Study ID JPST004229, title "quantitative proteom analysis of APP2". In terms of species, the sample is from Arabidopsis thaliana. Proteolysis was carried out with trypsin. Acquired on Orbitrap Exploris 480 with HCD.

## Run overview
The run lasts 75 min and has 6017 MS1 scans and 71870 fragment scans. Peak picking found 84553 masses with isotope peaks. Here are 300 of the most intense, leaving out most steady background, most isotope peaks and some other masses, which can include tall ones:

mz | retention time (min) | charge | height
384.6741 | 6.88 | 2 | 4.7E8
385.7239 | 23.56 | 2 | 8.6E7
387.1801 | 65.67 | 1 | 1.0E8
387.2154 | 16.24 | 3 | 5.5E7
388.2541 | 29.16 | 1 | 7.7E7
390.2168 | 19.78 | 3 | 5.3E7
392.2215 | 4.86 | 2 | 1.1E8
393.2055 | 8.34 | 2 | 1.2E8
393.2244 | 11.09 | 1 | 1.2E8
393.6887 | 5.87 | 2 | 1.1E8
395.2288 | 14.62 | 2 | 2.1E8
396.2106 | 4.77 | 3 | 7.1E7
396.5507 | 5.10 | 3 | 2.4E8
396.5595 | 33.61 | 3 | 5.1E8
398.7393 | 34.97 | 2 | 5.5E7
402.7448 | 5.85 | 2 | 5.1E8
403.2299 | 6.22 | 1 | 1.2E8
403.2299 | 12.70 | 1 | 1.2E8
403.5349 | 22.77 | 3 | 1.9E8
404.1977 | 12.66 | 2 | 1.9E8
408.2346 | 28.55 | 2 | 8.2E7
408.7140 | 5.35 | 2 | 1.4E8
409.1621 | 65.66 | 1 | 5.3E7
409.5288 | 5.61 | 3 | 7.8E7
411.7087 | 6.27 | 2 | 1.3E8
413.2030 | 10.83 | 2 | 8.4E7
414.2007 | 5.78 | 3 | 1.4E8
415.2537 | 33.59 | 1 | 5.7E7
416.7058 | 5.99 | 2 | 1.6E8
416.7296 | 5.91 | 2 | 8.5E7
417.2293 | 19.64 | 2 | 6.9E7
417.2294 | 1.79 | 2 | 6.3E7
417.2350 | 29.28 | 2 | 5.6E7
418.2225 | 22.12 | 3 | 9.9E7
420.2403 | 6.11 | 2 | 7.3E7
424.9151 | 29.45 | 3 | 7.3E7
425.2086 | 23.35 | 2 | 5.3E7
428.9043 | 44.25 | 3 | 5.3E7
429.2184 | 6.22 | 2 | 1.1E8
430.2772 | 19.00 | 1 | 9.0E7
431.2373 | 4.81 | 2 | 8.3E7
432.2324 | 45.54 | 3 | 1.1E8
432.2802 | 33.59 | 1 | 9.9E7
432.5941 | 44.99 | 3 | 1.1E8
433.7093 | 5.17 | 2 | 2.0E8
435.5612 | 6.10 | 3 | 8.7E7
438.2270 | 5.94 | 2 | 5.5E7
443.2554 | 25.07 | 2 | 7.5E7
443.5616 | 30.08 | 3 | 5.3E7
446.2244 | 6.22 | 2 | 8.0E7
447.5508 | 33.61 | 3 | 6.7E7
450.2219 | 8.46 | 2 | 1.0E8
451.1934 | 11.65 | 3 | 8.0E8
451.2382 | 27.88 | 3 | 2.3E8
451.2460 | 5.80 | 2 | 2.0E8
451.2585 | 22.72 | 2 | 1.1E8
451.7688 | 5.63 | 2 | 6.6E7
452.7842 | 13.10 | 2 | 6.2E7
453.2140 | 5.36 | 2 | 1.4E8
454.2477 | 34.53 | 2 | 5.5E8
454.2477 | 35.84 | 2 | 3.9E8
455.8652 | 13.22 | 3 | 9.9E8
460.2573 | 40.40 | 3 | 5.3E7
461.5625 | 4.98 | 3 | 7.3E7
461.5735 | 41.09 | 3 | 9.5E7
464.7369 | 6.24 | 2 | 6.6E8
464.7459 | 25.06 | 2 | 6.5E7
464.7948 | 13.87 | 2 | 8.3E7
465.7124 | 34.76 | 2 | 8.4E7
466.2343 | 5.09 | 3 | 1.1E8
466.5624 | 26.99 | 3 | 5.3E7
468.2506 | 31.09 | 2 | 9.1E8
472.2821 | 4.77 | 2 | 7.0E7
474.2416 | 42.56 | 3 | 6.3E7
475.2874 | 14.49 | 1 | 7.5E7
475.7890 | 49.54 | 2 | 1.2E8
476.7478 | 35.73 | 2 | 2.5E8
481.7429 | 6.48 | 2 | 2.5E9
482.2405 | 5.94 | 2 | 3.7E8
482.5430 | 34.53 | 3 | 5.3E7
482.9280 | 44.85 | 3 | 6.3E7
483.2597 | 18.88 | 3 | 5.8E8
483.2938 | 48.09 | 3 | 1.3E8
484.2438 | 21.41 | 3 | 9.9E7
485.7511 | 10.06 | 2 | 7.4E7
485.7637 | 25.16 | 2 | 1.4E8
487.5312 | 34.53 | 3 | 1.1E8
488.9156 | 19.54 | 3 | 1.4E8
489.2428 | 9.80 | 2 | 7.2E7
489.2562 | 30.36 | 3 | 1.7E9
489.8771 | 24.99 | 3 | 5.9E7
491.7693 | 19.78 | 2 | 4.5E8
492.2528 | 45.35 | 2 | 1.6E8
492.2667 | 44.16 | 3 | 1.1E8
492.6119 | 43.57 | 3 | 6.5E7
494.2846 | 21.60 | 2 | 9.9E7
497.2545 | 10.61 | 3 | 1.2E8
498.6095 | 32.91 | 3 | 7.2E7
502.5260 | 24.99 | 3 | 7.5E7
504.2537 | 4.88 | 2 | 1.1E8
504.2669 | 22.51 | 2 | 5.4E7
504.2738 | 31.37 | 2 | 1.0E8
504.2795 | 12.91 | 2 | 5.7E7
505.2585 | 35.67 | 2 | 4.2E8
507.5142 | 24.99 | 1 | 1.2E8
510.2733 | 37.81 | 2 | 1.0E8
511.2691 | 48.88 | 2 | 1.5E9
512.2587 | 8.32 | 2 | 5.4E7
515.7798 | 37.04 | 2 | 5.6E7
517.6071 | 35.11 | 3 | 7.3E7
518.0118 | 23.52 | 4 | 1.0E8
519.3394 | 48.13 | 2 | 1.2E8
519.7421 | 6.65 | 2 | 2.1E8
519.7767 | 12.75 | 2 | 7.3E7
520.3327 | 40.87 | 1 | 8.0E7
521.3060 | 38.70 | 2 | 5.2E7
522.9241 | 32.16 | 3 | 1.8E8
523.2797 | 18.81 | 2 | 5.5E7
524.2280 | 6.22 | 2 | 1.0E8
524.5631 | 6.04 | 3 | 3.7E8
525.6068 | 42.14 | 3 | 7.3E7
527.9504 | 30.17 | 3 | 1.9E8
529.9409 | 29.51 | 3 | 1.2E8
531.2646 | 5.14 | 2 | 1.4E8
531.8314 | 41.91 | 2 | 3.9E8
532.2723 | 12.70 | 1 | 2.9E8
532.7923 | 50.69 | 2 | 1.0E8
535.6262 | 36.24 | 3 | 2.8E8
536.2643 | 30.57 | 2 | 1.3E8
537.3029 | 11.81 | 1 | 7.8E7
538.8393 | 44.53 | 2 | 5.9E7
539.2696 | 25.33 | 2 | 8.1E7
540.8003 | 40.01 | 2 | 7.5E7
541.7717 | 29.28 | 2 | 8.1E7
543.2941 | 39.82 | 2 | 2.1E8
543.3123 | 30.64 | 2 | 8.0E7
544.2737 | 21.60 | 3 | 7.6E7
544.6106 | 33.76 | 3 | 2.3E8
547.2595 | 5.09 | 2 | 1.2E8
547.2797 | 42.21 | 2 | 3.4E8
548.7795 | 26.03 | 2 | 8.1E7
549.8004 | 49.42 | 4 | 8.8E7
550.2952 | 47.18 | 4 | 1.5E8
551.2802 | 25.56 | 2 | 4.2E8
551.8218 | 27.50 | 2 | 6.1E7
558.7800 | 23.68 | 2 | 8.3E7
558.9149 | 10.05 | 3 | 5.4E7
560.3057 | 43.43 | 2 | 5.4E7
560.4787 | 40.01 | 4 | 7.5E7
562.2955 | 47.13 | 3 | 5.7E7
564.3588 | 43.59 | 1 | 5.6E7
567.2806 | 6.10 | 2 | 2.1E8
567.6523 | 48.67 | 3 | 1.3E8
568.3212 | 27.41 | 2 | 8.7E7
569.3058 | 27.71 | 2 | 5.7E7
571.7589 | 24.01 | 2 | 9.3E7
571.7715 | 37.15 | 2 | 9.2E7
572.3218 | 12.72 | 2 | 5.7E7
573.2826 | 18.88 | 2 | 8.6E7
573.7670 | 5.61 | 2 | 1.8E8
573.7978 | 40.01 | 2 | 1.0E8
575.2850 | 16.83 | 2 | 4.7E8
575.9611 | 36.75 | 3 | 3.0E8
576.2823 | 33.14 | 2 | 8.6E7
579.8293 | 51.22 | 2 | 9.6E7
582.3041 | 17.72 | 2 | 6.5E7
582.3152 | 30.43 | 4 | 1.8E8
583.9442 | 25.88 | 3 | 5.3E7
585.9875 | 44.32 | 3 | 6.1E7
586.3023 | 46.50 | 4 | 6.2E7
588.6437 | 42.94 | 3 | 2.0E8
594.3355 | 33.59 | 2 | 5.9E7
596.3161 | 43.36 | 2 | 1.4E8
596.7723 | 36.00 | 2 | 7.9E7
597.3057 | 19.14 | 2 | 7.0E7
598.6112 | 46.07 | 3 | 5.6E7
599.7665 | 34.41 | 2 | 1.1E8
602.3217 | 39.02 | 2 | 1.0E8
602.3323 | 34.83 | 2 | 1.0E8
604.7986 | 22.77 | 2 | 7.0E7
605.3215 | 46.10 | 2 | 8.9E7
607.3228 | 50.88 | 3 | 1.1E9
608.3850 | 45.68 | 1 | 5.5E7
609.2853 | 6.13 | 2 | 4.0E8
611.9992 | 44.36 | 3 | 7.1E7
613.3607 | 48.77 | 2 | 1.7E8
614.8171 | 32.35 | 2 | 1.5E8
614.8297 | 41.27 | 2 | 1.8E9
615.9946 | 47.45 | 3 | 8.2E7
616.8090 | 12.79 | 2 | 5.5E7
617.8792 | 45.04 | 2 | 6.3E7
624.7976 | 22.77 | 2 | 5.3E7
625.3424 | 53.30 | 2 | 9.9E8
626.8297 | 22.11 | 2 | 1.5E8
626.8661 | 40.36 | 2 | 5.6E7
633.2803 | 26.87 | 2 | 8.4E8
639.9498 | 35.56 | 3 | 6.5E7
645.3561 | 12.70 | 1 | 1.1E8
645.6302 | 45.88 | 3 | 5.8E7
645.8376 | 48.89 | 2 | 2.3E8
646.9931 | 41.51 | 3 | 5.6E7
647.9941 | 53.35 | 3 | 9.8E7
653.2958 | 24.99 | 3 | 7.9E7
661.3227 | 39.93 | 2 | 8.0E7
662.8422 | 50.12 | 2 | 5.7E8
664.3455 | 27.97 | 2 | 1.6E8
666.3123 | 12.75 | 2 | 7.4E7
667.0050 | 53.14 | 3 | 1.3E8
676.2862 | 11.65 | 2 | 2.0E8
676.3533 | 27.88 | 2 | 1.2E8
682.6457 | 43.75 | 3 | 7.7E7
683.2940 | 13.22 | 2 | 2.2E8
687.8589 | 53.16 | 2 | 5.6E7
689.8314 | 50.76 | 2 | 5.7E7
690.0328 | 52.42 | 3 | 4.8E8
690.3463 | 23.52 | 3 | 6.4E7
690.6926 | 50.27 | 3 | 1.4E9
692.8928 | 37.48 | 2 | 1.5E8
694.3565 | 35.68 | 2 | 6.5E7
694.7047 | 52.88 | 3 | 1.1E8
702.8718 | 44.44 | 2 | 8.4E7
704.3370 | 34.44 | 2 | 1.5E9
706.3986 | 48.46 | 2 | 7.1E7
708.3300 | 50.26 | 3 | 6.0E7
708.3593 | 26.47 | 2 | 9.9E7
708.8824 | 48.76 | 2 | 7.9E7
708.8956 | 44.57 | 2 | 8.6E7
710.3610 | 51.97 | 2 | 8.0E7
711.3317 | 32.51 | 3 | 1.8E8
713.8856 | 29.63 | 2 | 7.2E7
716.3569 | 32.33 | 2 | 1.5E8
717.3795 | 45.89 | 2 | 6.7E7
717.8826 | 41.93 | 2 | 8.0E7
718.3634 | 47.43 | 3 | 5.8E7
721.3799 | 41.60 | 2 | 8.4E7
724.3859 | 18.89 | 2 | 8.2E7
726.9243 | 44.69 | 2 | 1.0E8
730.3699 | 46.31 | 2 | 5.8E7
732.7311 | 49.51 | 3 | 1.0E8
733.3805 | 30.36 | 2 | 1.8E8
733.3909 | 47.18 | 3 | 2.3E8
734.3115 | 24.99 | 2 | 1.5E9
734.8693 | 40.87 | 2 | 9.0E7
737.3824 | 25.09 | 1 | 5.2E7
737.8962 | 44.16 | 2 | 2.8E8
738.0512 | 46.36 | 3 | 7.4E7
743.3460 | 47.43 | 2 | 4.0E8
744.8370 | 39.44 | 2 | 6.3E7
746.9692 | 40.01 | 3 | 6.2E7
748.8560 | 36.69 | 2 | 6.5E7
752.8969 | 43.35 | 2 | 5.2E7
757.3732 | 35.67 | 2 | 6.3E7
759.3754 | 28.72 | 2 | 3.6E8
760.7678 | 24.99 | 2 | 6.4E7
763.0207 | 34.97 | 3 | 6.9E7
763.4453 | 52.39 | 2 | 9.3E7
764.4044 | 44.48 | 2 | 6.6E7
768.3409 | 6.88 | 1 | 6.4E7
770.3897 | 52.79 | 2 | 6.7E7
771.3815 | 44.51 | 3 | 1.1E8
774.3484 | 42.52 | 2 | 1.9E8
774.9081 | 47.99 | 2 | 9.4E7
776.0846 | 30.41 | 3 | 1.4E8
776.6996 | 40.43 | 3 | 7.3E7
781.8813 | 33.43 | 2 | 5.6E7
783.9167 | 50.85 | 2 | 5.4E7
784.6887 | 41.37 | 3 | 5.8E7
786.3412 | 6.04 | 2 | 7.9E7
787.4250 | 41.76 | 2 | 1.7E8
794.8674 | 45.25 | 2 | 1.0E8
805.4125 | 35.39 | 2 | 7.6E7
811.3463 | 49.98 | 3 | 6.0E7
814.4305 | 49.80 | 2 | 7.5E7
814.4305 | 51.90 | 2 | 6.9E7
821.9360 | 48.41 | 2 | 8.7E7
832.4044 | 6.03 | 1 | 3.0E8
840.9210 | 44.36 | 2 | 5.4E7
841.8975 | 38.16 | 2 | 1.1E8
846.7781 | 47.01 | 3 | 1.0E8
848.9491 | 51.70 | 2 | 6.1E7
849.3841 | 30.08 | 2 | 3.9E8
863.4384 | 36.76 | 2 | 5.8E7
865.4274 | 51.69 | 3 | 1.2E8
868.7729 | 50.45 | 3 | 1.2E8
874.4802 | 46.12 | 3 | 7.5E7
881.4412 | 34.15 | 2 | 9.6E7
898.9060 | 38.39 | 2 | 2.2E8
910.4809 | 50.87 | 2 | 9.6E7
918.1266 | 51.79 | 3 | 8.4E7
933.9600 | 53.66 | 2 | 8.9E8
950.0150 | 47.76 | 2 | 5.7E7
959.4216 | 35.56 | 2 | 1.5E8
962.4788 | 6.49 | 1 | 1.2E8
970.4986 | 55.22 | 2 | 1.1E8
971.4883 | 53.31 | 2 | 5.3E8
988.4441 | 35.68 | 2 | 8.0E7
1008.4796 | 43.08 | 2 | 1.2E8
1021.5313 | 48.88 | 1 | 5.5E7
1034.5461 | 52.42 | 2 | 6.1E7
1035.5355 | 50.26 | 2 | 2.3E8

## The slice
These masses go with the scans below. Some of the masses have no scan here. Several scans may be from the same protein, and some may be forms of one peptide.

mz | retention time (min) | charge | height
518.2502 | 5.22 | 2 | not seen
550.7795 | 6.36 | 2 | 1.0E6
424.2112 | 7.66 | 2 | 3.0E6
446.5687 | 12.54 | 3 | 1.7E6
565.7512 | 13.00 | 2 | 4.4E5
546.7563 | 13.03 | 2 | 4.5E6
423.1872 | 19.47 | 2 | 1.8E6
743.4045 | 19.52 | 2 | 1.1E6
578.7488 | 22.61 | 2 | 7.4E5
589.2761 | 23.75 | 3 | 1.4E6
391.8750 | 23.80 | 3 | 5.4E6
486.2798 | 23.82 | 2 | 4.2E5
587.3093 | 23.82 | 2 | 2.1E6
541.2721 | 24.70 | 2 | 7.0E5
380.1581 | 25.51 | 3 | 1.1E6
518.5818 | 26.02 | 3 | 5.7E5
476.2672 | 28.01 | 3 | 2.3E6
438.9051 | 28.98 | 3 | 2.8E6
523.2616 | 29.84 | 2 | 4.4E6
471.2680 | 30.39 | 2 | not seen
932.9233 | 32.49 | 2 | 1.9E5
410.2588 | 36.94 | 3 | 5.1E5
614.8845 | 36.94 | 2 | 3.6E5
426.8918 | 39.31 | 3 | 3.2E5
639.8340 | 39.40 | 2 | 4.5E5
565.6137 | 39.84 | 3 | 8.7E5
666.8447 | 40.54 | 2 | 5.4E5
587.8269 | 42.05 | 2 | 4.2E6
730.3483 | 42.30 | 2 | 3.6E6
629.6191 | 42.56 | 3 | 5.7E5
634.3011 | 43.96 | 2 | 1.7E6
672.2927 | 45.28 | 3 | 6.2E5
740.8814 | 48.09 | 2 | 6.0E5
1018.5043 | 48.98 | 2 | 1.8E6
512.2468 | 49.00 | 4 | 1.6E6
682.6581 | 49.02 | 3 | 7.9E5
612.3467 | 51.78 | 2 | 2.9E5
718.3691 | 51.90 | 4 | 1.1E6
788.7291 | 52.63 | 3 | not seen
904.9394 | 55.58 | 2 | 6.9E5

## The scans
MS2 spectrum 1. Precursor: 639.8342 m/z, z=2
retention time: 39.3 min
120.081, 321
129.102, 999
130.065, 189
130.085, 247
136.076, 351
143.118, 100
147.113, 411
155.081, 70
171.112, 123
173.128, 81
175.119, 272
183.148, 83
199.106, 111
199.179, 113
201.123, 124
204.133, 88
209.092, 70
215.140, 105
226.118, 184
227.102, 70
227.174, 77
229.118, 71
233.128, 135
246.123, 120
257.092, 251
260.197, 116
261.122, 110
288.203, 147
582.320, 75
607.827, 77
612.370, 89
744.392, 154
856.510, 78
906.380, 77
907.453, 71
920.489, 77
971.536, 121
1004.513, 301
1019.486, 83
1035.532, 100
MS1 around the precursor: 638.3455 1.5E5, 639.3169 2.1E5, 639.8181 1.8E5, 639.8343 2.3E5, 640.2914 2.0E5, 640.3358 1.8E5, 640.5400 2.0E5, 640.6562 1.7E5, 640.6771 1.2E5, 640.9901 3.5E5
Peaks accounted for: y1 (147.11), y2 (260.20), y9 (1035.53), y10²⁺ (582.32), b8 (906.38), b9 (1019.49), y1-H2O (129.10), y1-NH3 (130.09), y8-CH4SO (856.51), y9-CH4SO (971.54), b2-H2O (226.12), b2-NH3 (227.10)
Likeliest peptide: DKDM(+15.99)TLGELLK (0.99)

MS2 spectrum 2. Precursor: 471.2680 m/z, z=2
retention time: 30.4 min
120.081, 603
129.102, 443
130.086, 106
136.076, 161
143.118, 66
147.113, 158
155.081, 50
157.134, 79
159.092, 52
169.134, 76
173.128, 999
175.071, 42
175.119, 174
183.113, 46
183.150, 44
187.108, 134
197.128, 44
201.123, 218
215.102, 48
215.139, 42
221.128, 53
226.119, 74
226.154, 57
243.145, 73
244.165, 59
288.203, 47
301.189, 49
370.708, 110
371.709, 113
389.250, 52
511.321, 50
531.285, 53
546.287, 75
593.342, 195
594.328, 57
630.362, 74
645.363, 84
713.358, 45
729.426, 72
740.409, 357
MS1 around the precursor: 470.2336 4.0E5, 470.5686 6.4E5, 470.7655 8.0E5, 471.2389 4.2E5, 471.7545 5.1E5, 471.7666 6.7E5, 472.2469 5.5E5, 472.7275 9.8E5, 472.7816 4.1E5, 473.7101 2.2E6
Peaks accounted for: y1 (147.11), y3 (389.25), y5 (593.34), y6 (740.41), y6²⁺ (370.71), b2 (201.12), y1-H2O (129.10), y1-NH3 (130.09), b2-H2O (183.11), a2 (173.13), internal-NK (243.15), immonium F (120.08)
Likeliest peptide: SLFGFNKK via the M+1 peak (0.95)

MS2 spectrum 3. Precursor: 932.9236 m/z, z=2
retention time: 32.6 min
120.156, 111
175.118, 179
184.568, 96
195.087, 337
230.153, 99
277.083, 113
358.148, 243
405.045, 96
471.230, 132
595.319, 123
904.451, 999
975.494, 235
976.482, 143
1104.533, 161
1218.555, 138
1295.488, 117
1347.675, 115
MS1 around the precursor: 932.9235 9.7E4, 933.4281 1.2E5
Peaks accounted for: y1 (175.12), y5 (595.32), y8 (904.45), y9 (975.49), y10 (1104.53), y11 (1218.56), b2 (277.08)
Likeliest peptide: EM(+15.99)LEQNEAPPDAVSYR (0.90)

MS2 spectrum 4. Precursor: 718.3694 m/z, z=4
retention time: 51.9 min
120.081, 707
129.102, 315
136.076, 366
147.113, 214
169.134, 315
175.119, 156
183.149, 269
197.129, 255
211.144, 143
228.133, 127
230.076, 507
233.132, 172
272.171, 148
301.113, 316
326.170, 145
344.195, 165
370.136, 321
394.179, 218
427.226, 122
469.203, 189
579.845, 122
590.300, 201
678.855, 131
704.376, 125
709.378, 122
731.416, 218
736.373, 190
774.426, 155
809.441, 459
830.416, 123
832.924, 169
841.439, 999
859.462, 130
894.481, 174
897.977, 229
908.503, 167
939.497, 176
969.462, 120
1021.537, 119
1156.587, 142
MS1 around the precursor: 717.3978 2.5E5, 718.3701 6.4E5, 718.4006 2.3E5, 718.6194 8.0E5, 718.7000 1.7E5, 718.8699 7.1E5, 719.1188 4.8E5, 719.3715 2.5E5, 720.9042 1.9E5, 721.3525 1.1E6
Peaks accounted for: y1 (175.12), y2 (272.17), y8 (908.50), y10 (1156.59), y12²⁺ (678.86), y13²⁺ (736.37), y15²⁺ (841.44), y16²⁺ (897.98), b2 (230.08), b3 (301.11), y15-CH4SO²⁺ (809.44), y15-NH3²⁺ (832.92), b4-H2O (370.14), b5-H2O (469.20), internal-VP-CO (169.13), internal-LP-CO (183.15), internal-VP (197.13), internal-LP (211.14), internal-LN (228.13), internal-PLD (326.17), internal-PVF (344.20), internal-FVM(+15.99) (394.18), internal-PVFVM(+15.99) (590.30), immonium F (120.08)
Likeliest peptide: NDASVPVFVM(+15.99)LPLDTVTM(+15.99)SGHLNKPR (0.90)

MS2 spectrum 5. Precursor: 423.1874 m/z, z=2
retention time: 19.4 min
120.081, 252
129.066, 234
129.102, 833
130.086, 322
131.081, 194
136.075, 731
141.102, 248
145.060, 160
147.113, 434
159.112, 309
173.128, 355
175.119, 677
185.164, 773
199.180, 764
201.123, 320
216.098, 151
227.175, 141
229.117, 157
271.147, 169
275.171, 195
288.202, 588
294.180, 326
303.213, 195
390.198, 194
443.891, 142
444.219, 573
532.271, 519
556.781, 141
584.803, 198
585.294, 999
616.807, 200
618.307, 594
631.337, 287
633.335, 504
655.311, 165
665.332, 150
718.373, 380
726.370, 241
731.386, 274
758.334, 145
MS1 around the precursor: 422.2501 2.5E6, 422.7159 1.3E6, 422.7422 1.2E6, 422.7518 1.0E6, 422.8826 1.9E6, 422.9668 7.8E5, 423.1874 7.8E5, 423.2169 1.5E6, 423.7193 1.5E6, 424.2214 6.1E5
Peaks accounted for: y1 (147.11), y2 (294.18), y6 (758.33), b2 (145.06), y1-H2O (129.10), y1-NH3 (130.09), immonium F (120.08), immonium Y (136.08)
Likeliest peptide: SGYEDFK (0.98)

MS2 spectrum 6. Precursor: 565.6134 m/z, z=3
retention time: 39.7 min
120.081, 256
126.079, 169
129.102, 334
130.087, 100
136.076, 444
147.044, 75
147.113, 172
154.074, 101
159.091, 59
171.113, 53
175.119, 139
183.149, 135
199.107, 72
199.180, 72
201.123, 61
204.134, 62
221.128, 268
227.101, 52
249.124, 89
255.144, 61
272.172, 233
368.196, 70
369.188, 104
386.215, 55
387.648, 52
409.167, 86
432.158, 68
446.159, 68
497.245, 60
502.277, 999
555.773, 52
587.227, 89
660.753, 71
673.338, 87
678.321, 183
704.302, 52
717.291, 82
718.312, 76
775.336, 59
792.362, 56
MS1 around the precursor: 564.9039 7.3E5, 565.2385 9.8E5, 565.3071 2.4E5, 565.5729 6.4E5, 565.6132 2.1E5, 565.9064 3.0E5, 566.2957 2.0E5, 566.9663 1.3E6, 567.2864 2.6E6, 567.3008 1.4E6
Peaks accounted for: y1 (147.11), y11²⁺ (673.34), b2 (249.12), y1-H2O (129.10), y1-NH3 (130.09), a2 (221.13), immonium F (120.08), immonium W (159.09)
Likeliest peptide: TFTPEGETLEKWEK (0.60)

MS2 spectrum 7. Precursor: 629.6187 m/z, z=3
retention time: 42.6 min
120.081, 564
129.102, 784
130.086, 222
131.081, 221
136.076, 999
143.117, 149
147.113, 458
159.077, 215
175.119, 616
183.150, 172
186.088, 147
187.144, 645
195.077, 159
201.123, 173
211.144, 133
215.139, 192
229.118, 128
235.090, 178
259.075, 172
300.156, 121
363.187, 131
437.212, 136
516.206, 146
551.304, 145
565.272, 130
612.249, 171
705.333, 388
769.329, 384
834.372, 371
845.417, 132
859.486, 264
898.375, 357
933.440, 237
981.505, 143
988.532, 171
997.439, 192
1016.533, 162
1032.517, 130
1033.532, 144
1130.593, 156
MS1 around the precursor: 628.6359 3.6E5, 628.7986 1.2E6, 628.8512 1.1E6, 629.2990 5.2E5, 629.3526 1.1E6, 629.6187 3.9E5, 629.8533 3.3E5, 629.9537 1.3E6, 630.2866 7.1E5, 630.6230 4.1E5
Peaks accounted for: y1 (175.12), immonium F (120.08)
Likeliest peptide: TSEFEAAIENGDM(+15.99)TSLR (0.60)

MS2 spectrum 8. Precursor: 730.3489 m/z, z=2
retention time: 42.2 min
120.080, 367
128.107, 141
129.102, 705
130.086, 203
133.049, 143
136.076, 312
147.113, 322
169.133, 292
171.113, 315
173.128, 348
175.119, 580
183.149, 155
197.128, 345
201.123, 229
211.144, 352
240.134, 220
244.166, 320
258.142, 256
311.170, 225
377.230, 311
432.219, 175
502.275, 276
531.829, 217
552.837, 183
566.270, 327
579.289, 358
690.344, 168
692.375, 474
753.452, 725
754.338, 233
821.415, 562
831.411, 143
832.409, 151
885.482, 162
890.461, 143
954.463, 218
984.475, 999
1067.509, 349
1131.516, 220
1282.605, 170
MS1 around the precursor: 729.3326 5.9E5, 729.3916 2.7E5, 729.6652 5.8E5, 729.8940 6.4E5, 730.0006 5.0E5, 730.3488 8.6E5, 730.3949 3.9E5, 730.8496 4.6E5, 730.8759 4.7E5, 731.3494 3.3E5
Peaks accounted for: y1 (175.12), y3 (432.22), y4 (579.29), y5 (692.38), y6 (821.42), y7 (984.48), y8 (1131.52), y8²⁺ (566.27), b2 (171.11), b3 (258.14), y8-CH4SO (1067.51), y11-CH4SO (1282.61), b3-H2O (240.13), b4-H2O (311.17), immonium F (120.08), immonium Y (136.08)
Likeliest peptide: IGSAM(+15.99)YELFQER (0.99)

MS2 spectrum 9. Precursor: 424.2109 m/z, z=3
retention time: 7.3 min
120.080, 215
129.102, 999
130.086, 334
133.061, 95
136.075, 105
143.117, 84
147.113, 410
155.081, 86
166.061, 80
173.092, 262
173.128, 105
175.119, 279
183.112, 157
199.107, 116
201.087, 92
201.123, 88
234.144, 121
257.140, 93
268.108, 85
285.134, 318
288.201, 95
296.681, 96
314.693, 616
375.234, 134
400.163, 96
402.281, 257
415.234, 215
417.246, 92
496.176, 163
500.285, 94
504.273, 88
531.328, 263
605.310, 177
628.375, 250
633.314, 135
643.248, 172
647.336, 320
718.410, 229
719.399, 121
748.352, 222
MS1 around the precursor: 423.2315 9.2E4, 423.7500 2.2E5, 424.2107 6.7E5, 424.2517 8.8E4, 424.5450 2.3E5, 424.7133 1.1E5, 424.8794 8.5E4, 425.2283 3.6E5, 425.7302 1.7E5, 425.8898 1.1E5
Peaks accounted for: y1 (147.11), y3 (402.28), y4 (531.33), y5 (628.38), y5²⁺ (314.69), b2 (285.13), b3 (400.16), b5 (643.25), y1-H2O (129.10), y1-NH3 (130.09), a2 (257.14), internal-HDQD (496.18), immonium F (120.08)
Likeliest peptide: FHDQDPEVRK (0.99)

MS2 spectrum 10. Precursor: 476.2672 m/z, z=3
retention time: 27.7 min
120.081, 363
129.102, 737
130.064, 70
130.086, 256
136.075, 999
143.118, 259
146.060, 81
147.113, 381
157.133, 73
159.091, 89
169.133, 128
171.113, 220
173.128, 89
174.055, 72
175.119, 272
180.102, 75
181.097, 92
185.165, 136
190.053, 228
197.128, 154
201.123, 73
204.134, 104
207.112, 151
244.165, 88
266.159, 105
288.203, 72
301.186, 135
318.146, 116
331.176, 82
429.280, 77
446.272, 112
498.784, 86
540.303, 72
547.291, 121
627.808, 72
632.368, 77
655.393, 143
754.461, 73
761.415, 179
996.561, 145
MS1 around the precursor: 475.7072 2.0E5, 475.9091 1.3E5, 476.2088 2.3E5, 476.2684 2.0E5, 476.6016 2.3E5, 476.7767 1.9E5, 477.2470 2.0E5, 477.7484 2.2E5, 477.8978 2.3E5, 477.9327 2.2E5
Peaks accounted for: y1 (147.11), y2 (204.13), y3 (301.19), y4 (429.28), y9 (996.56), y9²⁺ (498.78), b2 (171.11), y1-H2O (129.10), y1-NH3 (130.09), a2 (143.12), internal-GIM(+15.99) (318.15), immonium Y (136.08)
Likeliest peptide: IGIM(+15.99)PGYIHKPGK (0.99)

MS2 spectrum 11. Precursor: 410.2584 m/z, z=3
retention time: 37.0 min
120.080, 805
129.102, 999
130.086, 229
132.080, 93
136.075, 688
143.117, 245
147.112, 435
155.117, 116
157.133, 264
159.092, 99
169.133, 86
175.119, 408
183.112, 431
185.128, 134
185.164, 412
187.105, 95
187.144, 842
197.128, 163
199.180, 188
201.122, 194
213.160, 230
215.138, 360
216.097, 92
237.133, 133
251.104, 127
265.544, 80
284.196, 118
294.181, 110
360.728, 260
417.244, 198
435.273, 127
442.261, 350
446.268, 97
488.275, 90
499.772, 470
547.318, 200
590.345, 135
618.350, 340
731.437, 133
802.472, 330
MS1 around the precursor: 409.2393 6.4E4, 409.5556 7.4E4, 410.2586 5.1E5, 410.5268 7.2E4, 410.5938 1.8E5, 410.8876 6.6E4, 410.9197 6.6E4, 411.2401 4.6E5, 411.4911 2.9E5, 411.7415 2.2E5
Peaks accounted for: y1 (147.11), y4 (446.27), y5 (547.32), y6 (618.35), y7 (731.44), y8 (802.47), b2 (215.14), y1-H2O (129.10), y1-NH3 (130.09), b2-H2O (197.13), a2 (187.14), internal-VLA (284.20)
Likeliest peptide: TLVLALATGNKK (0.99)

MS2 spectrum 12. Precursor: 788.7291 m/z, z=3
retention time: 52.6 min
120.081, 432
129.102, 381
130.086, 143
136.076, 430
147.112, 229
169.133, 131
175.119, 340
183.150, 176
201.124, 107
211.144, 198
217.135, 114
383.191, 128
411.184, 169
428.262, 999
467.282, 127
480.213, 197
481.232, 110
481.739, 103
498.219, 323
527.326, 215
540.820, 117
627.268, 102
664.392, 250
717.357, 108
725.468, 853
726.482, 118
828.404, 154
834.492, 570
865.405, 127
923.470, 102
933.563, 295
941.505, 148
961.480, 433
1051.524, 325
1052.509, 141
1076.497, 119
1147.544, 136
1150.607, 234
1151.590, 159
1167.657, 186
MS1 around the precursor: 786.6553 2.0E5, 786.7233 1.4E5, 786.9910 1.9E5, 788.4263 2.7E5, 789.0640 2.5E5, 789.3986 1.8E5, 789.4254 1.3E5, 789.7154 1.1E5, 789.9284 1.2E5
Peaks accounted for: y1 (175.12), y6 (717.36), y8 (961.48), y8²⁺ (481.23), y9 (1076.50), y10 (1147.54), b7 (828.40), b8 (941.51), b2-H2O²⁺ (120.08), b4-NH3 (498.22), b5-NH3 (627.27), b8-H2O (923.47), immonium Y (136.08)
Likeliest peptide: QKEEELALLYADPFDVEAQR (0.90)

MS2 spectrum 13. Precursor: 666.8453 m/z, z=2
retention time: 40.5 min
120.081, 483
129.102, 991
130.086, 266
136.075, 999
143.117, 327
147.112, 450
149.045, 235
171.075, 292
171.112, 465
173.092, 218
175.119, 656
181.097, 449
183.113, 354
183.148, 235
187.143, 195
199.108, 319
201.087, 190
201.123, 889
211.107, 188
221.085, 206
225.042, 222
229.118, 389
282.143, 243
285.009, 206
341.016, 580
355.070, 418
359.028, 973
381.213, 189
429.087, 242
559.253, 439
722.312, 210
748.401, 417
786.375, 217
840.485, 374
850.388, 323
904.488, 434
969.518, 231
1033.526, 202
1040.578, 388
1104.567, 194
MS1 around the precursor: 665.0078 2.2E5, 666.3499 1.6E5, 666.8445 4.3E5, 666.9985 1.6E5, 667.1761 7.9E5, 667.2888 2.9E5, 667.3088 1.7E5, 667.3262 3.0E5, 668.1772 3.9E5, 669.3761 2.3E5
Peaks accounted for: y1 (175.12), y6 (748.40), y8 (904.49), y9 (1033.53), y10 (1104.57), b2 (229.12), b2-H2O (211.11), b3-H2O (282.14), a2 (201.12)
Likeliest peptide: EVAEGVDLM(+15.99)VVR (0.90)

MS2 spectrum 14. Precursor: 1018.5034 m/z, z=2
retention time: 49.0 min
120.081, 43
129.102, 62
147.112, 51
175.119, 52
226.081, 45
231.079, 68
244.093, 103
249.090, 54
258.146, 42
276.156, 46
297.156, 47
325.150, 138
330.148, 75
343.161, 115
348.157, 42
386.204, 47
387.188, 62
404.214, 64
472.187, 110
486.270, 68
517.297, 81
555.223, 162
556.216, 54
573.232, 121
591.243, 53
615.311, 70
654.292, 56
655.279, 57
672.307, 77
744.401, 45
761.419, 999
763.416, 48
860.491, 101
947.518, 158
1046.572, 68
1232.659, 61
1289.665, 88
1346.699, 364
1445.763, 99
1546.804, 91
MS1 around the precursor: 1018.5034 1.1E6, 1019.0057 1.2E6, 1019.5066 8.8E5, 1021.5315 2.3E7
Peaks accounted for: y1 (147.11), y2 (276.16), y3 (404.21), y4 (517.30), y6 (761.42), y7 (860.49), y8 (947.52), y11 (1232.66), y12 (1289.67), y13 (1346.70), y14 (1445.76), y15 (1546.80), b2 (244.09), b3 (343.16), b5 (591.24), y1-H2O (129.10), y2-H2O (258.15), y3-H2O (386.20), y3-NH3 (387.19), y6-NH3 (744.40), b2-H2O (226.08), b3-H2O (325.15), b4-H2O (472.19), b5-H2O (573.23), b6-H2O (672.31), internal-M(+15.99)T-H2O (231.08), internal-M(+15.99)T (249.09), internal-VM(+15.99)T-H2O (330.15), internal-VM(+15.99)T (348.16), internal-PFLQ (486.27), internal-PFLQE (615.31), immonium F (120.08)
Likeliest peptide: ENVM(+15.99)TVGGGEVSVPFLQEK (0.99)

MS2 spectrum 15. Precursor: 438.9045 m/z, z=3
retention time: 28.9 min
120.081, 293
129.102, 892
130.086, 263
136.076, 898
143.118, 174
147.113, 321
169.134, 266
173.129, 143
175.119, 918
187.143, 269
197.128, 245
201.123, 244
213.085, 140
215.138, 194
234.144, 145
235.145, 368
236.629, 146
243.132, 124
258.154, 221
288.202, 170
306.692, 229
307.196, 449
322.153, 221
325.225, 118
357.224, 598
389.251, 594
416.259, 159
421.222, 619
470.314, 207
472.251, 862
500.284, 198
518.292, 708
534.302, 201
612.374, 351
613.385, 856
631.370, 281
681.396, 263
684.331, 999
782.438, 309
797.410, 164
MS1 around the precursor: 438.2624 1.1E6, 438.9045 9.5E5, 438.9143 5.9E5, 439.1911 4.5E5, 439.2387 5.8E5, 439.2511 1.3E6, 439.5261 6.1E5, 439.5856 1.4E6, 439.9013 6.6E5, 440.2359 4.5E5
Peaks accounted for: y1 (175.12), y2 (288.20), y3 (389.25), y4 (518.29), y5 (631.37), b3 (357.22), b4 (472.25), b4²⁺ (236.63), b6 (684.33), b7 (797.41), y4-H2O (500.28)
Likeliest peptide: IRSDPDLETLR (0.99)

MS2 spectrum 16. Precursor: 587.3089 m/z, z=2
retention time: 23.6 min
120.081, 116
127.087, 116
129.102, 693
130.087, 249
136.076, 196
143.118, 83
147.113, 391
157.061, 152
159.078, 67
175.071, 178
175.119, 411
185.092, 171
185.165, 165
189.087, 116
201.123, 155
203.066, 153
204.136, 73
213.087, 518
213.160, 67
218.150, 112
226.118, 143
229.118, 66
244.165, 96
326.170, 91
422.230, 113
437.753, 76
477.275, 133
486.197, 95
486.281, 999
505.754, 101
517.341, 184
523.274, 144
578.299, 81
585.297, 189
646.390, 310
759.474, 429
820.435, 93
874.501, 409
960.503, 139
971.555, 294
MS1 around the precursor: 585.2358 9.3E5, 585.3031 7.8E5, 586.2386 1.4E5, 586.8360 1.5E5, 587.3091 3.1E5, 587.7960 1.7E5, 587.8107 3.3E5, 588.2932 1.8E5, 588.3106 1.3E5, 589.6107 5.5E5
Peaks accounted for: y1 (147.11), y4 (517.34), y5 (646.39), y6 (759.47), y7 (874.50), y7²⁺ (437.75), y8 (971.56), y8²⁺ (486.28), b2 (203.07), y1-H2O (129.10), y1-NH3 (130.09), y8-H2O²⁺ (477.28), a2 (175.07), parent-H2O²⁺ (578.30), internal-DP-CO (185.09), internal-DL-CO (201.12), internal-DP (213.09), internal-DL (229.12), internal-PDL (326.17)
Likeliest peptide: SDPDLETLRK (0.99)

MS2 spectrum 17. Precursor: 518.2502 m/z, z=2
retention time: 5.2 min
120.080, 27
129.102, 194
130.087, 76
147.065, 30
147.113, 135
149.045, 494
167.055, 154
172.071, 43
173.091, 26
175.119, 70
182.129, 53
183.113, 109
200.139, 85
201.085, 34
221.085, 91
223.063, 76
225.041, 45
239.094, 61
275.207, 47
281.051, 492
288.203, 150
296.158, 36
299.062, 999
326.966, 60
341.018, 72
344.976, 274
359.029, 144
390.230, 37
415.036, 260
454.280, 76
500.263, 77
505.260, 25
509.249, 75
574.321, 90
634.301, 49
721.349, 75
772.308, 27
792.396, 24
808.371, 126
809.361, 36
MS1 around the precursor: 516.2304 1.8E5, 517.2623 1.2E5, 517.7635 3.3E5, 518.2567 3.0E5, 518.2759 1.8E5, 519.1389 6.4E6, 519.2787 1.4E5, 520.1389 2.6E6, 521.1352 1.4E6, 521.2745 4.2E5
Peaks accounted for: y1 (147.11), y4 (390.23), y5 (505.26), y6 (634.30), y7 (721.35), y8 (808.37), y1-H2O (129.10), y1-NH3 (130.09), b8-H2O (772.31), a2 (200.14), parent-H2O²⁺ (509.25)
Likeliest peptide: QVSSEDGSVK (0.90)

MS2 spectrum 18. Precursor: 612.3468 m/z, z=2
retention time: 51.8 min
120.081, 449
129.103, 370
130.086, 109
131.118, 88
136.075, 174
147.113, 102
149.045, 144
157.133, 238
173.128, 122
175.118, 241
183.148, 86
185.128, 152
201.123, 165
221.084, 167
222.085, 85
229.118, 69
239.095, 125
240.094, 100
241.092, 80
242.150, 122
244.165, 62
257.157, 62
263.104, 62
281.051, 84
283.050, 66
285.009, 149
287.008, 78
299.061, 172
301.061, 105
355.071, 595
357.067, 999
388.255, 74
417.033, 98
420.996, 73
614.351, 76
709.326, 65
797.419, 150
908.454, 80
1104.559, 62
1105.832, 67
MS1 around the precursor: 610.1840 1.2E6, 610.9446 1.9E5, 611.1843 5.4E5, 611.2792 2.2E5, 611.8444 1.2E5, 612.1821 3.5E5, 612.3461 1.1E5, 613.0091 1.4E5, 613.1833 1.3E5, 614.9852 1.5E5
Peaks accounted for: nothing assigned
Likeliest peptide: no reliable match

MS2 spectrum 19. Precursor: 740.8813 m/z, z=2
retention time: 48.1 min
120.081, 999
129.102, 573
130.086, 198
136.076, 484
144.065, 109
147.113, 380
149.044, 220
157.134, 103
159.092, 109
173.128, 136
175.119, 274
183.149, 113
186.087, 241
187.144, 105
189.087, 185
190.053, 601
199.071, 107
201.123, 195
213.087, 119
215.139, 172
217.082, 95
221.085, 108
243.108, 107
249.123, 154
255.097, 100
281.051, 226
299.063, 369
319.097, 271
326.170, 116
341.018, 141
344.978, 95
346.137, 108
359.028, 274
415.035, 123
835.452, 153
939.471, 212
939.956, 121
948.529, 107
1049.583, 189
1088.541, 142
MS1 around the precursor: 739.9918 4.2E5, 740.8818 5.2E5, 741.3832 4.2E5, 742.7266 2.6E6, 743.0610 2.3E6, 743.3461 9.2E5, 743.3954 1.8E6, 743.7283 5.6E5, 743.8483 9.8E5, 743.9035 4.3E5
Peaks accounted for: y1 (147.11), y8 (835.45), y9 (948.53), y10 (1049.58), b1 (190.05), b2 (319.10), y1-H2O (129.10), y1-NH3 (130.09), b2-CH4SO (255.10)
Likeliest peptide: (+42.01)-M(+15.99)ELTLNSSSSLIK (0.99)

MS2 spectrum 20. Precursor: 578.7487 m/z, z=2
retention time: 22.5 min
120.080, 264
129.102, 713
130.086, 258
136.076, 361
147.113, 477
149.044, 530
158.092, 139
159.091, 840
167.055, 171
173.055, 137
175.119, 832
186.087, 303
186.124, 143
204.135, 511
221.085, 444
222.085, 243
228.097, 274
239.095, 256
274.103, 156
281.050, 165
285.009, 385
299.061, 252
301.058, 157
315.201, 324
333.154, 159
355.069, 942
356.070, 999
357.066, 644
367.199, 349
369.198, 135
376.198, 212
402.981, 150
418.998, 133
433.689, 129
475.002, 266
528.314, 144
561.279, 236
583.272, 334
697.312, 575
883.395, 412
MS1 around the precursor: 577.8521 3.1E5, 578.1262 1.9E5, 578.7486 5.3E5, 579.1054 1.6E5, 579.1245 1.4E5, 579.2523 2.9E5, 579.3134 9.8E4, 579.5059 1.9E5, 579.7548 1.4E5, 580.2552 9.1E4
Peaks accounted for: y1 (147.11), y2 (204.14), y3 (367.20), y5 (583.27), y6 (697.31), y7 (883.40), b2 (173.06), b3 (274.10), y1-H2O (129.10), y1-NH3 (130.09), y2-H2O (186.12), y7-NH3²⁺ (433.69), immonium Y (136.08), immonium W (159.09)
Likeliest peptide: DGTWNSEYGK (0.99)

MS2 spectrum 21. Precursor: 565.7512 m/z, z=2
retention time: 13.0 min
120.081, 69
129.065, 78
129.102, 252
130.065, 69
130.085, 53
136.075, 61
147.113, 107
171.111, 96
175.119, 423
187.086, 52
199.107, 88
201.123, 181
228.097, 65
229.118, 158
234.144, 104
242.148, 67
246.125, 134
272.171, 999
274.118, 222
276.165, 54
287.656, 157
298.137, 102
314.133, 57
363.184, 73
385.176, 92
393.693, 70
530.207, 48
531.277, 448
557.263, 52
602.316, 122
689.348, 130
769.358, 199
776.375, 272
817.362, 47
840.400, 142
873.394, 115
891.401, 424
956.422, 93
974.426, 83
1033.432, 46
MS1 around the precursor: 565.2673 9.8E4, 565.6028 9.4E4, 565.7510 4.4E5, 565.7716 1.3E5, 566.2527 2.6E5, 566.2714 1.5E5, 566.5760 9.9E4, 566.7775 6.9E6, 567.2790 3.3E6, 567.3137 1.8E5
Peaks accounted for: y1 (175.12), y2 (272.17), y7 (817.36), y9 (1033.43), b2 (199.11), b3 (314.13), b5 (530.21), a2 (171.11)
Likeliest peptide: PTDTDDVDPR (0.99)

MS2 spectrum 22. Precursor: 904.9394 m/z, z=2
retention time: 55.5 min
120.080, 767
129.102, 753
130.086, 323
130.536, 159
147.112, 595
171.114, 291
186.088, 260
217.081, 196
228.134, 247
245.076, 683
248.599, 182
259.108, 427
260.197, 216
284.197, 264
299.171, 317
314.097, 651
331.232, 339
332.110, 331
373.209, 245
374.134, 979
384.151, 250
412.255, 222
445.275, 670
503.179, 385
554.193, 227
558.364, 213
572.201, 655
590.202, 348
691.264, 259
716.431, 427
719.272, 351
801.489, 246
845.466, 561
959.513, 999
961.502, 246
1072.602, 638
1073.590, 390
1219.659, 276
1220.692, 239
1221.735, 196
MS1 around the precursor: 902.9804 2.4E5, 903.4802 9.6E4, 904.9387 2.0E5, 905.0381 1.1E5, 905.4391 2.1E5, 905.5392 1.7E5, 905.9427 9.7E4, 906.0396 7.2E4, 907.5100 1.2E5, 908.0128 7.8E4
Peaks accounted for: y1 (147.11), y2 (260.20), y3 (331.23), y4 (445.28), y5 (558.36), y7 (716.43), y8 (845.47), y9 (959.51), y10 (1072.60), y11 (1219.66), b2 (259.11), b3 (374.13), b4 (503.18), b5 (590.20), y1-H2O (129.10), y1-NH3 (130.09), b5-H2O (572.20), b6-H2O (719.27), internal-NA (186.09), internal-ES (217.08), internal-IN (228.13), internal-DE (245.08), internal-AIN (299.17), internal-DES-H2O (314.10), internal-DES (332.11), internal-INAI (412.26), immonium F (120.08)
Likeliest peptide: (-17.03)-QFDESFINESAINAIK (0.99)

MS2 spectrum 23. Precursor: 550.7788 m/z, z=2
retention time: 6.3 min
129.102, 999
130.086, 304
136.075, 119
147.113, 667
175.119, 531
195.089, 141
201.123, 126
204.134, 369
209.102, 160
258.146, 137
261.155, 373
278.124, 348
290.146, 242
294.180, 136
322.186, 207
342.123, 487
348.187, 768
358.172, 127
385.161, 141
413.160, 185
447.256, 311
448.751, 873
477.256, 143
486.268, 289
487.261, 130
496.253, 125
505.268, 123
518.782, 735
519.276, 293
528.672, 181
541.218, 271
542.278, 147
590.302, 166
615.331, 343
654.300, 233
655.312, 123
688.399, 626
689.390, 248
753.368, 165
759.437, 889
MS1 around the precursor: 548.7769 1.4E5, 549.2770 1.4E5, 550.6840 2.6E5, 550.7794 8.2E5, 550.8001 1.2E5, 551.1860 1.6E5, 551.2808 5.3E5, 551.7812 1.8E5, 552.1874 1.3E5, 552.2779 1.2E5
Peaks accounted for: y1 (147.11), y2 (204.13), y3 (261.16), y4 (348.19), y5 (447.26), y8 (688.40), y9 (759.44), y10²⁺ (448.75), y11²⁺ (477.26), b3 (342.12), b4 (413.16), b6 (541.22), b7 (654.30), b8 (753.37), y1-H2O (129.10), y1-NH3 (130.09), b3-CH4SO (278.12), b7-CH4SO (590.30), parent-CH4SO²⁺ (518.78), internal-GH (195.09), internal-HA (209.10)
Likeliest peptide: M(+15.99)GHAGAIVSGGK (0.99)

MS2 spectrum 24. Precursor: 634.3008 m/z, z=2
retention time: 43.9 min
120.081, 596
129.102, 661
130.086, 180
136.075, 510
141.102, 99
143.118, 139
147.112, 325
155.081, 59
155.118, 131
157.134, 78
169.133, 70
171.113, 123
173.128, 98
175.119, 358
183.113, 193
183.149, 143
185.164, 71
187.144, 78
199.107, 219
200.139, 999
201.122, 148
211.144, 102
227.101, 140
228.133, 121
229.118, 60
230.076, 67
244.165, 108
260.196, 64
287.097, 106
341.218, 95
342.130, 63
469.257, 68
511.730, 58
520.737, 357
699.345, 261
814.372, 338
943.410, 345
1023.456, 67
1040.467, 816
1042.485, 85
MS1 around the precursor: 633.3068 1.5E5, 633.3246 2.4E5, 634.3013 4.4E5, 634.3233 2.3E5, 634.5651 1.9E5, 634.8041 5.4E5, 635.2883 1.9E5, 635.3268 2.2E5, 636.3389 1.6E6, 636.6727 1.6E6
Peaks accounted for: y1 (175.12), y3 (469.26), y5 (699.35), y6 (814.37), y7 (943.41), y8 (1040.47), y8²⁺ (520.74), b2 (228.13), y8-H2O²⁺ (511.73), a2 (200.14), internal-LP-CO (183.15), internal-PE-CO (199.11), internal-LP (211.14), internal-PE (227.10), internal-PED (342.13), immonium F (120.08)
Likeliest peptide: NLPEDTEFFR (0.99)

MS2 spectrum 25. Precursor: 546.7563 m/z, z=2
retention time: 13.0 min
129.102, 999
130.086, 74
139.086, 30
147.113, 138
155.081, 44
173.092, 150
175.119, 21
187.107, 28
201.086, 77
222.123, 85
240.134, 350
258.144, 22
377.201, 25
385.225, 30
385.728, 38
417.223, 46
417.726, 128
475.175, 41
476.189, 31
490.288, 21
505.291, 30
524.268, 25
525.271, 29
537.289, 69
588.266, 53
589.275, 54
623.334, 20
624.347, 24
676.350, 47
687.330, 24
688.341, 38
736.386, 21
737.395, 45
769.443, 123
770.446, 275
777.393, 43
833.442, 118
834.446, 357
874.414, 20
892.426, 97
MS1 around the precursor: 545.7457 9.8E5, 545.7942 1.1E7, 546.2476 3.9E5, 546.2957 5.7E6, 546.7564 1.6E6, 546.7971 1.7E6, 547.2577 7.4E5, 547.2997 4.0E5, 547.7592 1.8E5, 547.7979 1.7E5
Peaks accounted for: y1 (147.11), y3 (377.20), y4 (490.29), y6 (676.35), y7 (777.39), y8 (892.43), b2 (201.09), y1-H2O (129.10), y1-NH3 (130.09), y2-H2O (258.14), y8-H2O (874.41), a2 (173.09)
Likeliest peptide: AEDTGELTEK (0.99)

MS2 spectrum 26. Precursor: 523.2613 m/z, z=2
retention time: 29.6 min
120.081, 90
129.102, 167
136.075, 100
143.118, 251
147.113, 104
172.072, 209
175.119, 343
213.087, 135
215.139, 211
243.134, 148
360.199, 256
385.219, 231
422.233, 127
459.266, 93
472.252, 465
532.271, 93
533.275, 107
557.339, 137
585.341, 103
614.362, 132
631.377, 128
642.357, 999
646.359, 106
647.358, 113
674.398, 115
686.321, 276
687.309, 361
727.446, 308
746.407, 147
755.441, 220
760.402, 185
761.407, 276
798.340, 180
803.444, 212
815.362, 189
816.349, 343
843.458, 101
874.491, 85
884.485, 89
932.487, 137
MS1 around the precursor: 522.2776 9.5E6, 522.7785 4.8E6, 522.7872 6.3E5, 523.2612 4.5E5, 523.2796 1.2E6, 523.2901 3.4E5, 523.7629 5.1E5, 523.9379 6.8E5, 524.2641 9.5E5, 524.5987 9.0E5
Relative to scan 16, the neutral mass is about 128.10 Da lighter. Shifted by that mass, divided by the ion's charge: that scan's y6 to 631.38 (y5 here), y7 to 746.41 (y6 here), y8 to 843.46 (y7 here), y8²⁺ to 422.23 (y7²⁺ here).
Peaks accounted for: y1 (175.12), y5 (631.38), y6 (746.41), y7 (843.46), y7²⁺ (422.23)
Likeliest peptide: SDPDLETLR (0.90)

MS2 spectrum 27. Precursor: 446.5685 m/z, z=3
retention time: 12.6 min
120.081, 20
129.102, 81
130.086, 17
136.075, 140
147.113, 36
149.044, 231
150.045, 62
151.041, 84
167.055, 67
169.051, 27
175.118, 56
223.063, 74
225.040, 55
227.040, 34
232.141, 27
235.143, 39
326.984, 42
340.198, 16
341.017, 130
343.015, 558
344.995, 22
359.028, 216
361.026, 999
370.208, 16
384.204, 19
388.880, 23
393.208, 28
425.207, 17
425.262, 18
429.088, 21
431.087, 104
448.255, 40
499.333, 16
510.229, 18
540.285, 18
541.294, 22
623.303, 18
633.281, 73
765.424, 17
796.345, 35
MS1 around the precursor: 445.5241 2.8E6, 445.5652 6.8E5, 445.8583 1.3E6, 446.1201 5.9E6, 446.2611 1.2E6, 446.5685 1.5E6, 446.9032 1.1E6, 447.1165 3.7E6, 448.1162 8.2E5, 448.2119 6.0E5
Peaks accounted for: y1 (175.12), y3 (425.26), y4 (540.29), b3 (340.20)
Likeliest peptide: KPNGNSSLDHLR (0.90)

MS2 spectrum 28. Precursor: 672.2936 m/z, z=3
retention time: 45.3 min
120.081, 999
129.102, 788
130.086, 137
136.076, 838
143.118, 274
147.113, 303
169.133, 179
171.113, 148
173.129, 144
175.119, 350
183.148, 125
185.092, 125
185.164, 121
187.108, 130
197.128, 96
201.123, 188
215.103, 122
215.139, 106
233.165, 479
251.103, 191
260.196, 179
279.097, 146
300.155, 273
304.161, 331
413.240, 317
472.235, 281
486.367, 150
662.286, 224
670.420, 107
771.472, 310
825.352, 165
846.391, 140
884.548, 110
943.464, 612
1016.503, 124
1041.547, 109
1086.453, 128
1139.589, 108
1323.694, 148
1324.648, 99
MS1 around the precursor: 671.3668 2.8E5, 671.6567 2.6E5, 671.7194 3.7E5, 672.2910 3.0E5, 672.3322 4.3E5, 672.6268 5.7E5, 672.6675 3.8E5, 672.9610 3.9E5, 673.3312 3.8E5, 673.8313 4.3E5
Peaks accounted for: y1 (175.12), y2 (304.16), y5 (662.29), y6 (825.35), y8 (1086.45), a2 (233.17), immonium F (120.08), immonium Y (136.08)
Likeliest peptide: FIYDM(+15.99)DKNFYGWDER (0.90)
Likely co-fragmented peptide: GLEAAM(+15.99)KDIALITGQKPIK, 3+, precursor 671.72. Ions: y1 (147.11), b2 (171.11), y2 (260.20), b3 (300.16), y6 (670.42), y7 (771.47), b10 (1016.50)

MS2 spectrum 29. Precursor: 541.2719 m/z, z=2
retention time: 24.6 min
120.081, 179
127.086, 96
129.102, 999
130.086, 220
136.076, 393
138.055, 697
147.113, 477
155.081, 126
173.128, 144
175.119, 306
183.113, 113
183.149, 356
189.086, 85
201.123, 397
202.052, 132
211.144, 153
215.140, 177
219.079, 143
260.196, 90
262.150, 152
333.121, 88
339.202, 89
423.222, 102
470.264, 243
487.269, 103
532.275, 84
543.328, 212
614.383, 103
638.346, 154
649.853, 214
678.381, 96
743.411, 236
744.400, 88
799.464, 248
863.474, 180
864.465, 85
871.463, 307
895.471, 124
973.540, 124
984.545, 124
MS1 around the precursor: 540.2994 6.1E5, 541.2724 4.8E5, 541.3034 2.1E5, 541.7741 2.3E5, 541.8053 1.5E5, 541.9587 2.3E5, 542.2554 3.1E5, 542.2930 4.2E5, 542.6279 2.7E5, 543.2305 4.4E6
Peaks accounted for: y1 (147.11), y2 (260.20), y6 (678.38), b2 (219.08), b3 (333.12), y1-H2O (129.10), y1-NH3 (130.09), y6-CH4SO (614.38), y8-CH4SO (799.46), b2-CH4SO (155.08)
Likeliest peptide: AM(+15.99)NASLM(+15.99)ALK (0.99)

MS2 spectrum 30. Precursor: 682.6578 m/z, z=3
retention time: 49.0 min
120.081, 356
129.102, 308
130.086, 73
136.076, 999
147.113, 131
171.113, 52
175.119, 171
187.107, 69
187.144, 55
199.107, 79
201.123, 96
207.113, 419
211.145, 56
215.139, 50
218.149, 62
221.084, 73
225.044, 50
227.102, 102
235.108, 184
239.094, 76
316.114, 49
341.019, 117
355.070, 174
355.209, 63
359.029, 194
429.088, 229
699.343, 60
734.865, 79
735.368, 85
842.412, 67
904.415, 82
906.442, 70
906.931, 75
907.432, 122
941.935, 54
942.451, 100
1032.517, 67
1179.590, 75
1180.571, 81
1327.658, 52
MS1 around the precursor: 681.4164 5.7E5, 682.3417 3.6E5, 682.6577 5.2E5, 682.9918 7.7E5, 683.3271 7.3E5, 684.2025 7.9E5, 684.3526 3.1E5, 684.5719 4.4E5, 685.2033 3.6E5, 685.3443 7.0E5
Peaks accounted for: y1 (147.11), y2 (218.15), y3 (355.21), y8 (904.42), y9 (1032.52), y10 (1179.59), y12²⁺ (699.34), y13²⁺ (734.87), y16²⁺ (906.44), y17²⁺ (941.94), b2 (235.11), y1-H2O (129.10), y1-NH3 (130.09), y2-NH3 (201.12), a2 (207.11), internal-VA (171.11), internal-AED (316.11), immonium F (120.08), immonium Y (136.08), y13²⁺ iso1 (735.37)
Likeliest peptide: YAEDVAAFFKDYAEAHAK (0.99)

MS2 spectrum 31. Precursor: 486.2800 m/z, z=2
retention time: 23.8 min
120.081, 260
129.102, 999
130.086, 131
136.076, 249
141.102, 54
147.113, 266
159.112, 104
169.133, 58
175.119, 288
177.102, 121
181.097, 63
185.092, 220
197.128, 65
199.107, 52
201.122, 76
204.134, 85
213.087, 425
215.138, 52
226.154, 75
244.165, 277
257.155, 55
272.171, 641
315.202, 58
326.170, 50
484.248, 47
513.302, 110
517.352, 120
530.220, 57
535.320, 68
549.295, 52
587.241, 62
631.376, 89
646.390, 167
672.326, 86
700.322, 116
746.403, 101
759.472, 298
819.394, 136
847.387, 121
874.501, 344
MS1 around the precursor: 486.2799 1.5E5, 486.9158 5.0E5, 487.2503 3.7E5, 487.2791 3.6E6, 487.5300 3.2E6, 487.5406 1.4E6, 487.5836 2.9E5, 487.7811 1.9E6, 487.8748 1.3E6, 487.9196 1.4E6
Relative to scan 16, this peptide measures about 202.06 Da lighter. The two peak together, so the shorter may have broken off the longer in the ion source. The peaks in common include scan 16's y1, y4, y5, y6 and y7.
Peaks accounted for: y1 (147.11), y4 (517.35), y5 (646.39), y6 (759.47), y7 (874.50), b2 (213.09), b3 (326.17), y1-H2O (129.10), y1-NH3 (130.09), a2 (185.09)
Likeliest peptide: PDLETLRK (0.99)

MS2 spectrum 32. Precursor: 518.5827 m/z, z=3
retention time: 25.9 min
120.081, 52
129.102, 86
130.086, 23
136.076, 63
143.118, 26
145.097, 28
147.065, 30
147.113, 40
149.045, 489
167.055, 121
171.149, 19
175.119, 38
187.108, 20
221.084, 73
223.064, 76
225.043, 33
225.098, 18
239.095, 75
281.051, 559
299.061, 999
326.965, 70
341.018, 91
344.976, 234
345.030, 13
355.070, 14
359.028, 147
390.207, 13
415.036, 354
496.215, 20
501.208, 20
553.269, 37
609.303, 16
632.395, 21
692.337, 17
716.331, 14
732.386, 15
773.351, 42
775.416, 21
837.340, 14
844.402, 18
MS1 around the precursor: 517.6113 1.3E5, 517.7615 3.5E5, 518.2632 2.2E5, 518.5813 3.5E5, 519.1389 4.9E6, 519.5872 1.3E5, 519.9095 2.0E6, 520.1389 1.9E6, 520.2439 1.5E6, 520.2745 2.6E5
Peaks accounted for: y1 (175.12), y3 (390.21), y4 (553.27), y5 (716.33), y6 (773.35), y7 (844.40), b2 (225.10), b5 (496.22), b6 (609.30), b7-H2O (692.34), immonium Y (136.08)
Likeliest peptide: SHAAELTAGYYNTR (0.90)

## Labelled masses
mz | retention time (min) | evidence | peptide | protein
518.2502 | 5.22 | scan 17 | QVSSEDGSVK | Phosphoglycerate mutase family protein (A0A1I9LN21)
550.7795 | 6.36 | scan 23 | M(+15.99)GHAGAIVSGGK | At5g08300 (or a close relative)
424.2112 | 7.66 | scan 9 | FHDQDPEVRK | GSL-OH
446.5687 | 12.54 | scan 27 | KPNGNSSLDHLR | GSL-OH
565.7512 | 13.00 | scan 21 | PTDTDDVDPR | PLDDELTA
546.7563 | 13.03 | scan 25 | AEDTGELTEK | MET1
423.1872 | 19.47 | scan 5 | SGYEDFK | MET1
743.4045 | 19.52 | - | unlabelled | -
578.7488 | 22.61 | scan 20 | DGTWNSEYGK | BAM3
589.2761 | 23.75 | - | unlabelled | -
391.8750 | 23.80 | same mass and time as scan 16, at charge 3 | SDPDLETLRK | MET1
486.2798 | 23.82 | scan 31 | PDLETLRK | MET1
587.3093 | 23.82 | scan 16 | SDPDLETLRK | MET1
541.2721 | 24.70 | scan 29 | AM(+15.99)NASLM(+15.99)ALK | BAM3
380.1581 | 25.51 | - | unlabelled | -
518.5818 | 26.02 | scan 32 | SHAAELTAGYYNTR | BAM3
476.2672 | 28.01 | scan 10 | IGIM(+15.99)PGYIHKPGK | At5g08300 (or a close relative)
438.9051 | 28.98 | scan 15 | IRSDPDLETLR | MET1
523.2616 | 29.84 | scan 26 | SDPDLETLR | MET1
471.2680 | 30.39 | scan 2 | SLFGFNKK via the M+1 peak | MET1
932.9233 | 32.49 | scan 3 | EM(+15.99)LEQNEAPPDAVSYR | MEE40
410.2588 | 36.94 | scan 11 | TLVLALATGNKK | SEC31B
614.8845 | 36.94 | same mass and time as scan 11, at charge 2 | TLVLALATGNKK | SEC31B
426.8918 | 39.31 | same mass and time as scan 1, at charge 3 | DKDM(+15.99)TLGELLK | PLDDELTA
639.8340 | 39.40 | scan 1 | DKDM(+15.99)TLGELLK | PLDDELTA
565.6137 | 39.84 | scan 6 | TFTPEGETLEKWEK (uncertain) | BAM3, if the peptide is right
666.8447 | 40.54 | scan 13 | EVAEGVDLM(+15.99)VVR | IMDH2
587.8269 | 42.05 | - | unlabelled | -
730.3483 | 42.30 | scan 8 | IGSAM(+15.99)YELFQER | At5g08300
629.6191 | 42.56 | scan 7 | TSEFEAAIENGDM(+15.99)TSLR (uncertain) | SEC31B, if the peptide is right
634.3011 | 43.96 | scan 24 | NLPEDTEFFR | BAM3
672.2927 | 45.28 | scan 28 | FIYDM(+15.99)DKNFYGWDER | accD
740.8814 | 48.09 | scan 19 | (+42.01)-M(+15.99)ELTLNSSSSLIK | BAM3
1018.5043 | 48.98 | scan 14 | ENVM(+15.99)TVGGGEVSVPFLQEK | DDI1
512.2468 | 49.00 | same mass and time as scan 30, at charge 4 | YAEDVAAFFKDYAEAHAK | APXT
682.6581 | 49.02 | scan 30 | YAEDVAAFFKDYAEAHAK | APXT
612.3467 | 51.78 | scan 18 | unlabelled | -
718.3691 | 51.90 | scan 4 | NDASVPVFVM(+15.99)LPLDTVTM(+15.99)SGHLNKPR | BAM3
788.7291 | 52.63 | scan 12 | QKEEELALLYADPFDVEAQR | DDI1
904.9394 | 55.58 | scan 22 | (-17.03)-QFDESFINESAINAIK | MET1

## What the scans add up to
- Scans 1 and 21: 2 peptides of Phospholipase D delta (PLDDELTA, Q9C5Y0). These scans cover residues 49-58 and 277-287 of its 868 residues.
- Scans 2, 5, 15, 16, 22, 25, 26 and 31: 8 peptides of Protein MET1, chloroplastic (MET1, Q94BS2). These scans cover residues 174-183, 283-289, 291-302 and 312-335 of its 335 residues.
- Scans 4, 19, 20, 24, 29 and 32: 6 peptides of Beta-amylase 3, chloroplastic (BAM3, O23553). These scans cover residues 1-13, 82-117, 316-325, 327-336 and 383-396 of its 548 residues. Scan 6 may belong here too.
- Scans 8, 10 and 23: 3 peptides of Succinate--CoA ligase [ADP-forming] subunit alpha-1, mitochondrial (At5g08300, P68209). These scans cover residues 185-197, 296-307 and 331-342 of its 347 residues. 2 of the peptides could also come from a close relative.
- Scans 9 and 27: 2 peptides of Probable 2-oxoacid dependent dioxygenase (GSL-OH, Q9SKK4). These scans cover residues 109-118 and 347-358 of its 359 residues.
- Scans 12 and 14: 2 peptides of Protein DNA-DAMAGE INDUCIBLE 1 (DDI1, Q1EBV4). These scans cover residues 151-170 and 304-322 of its 414 residues.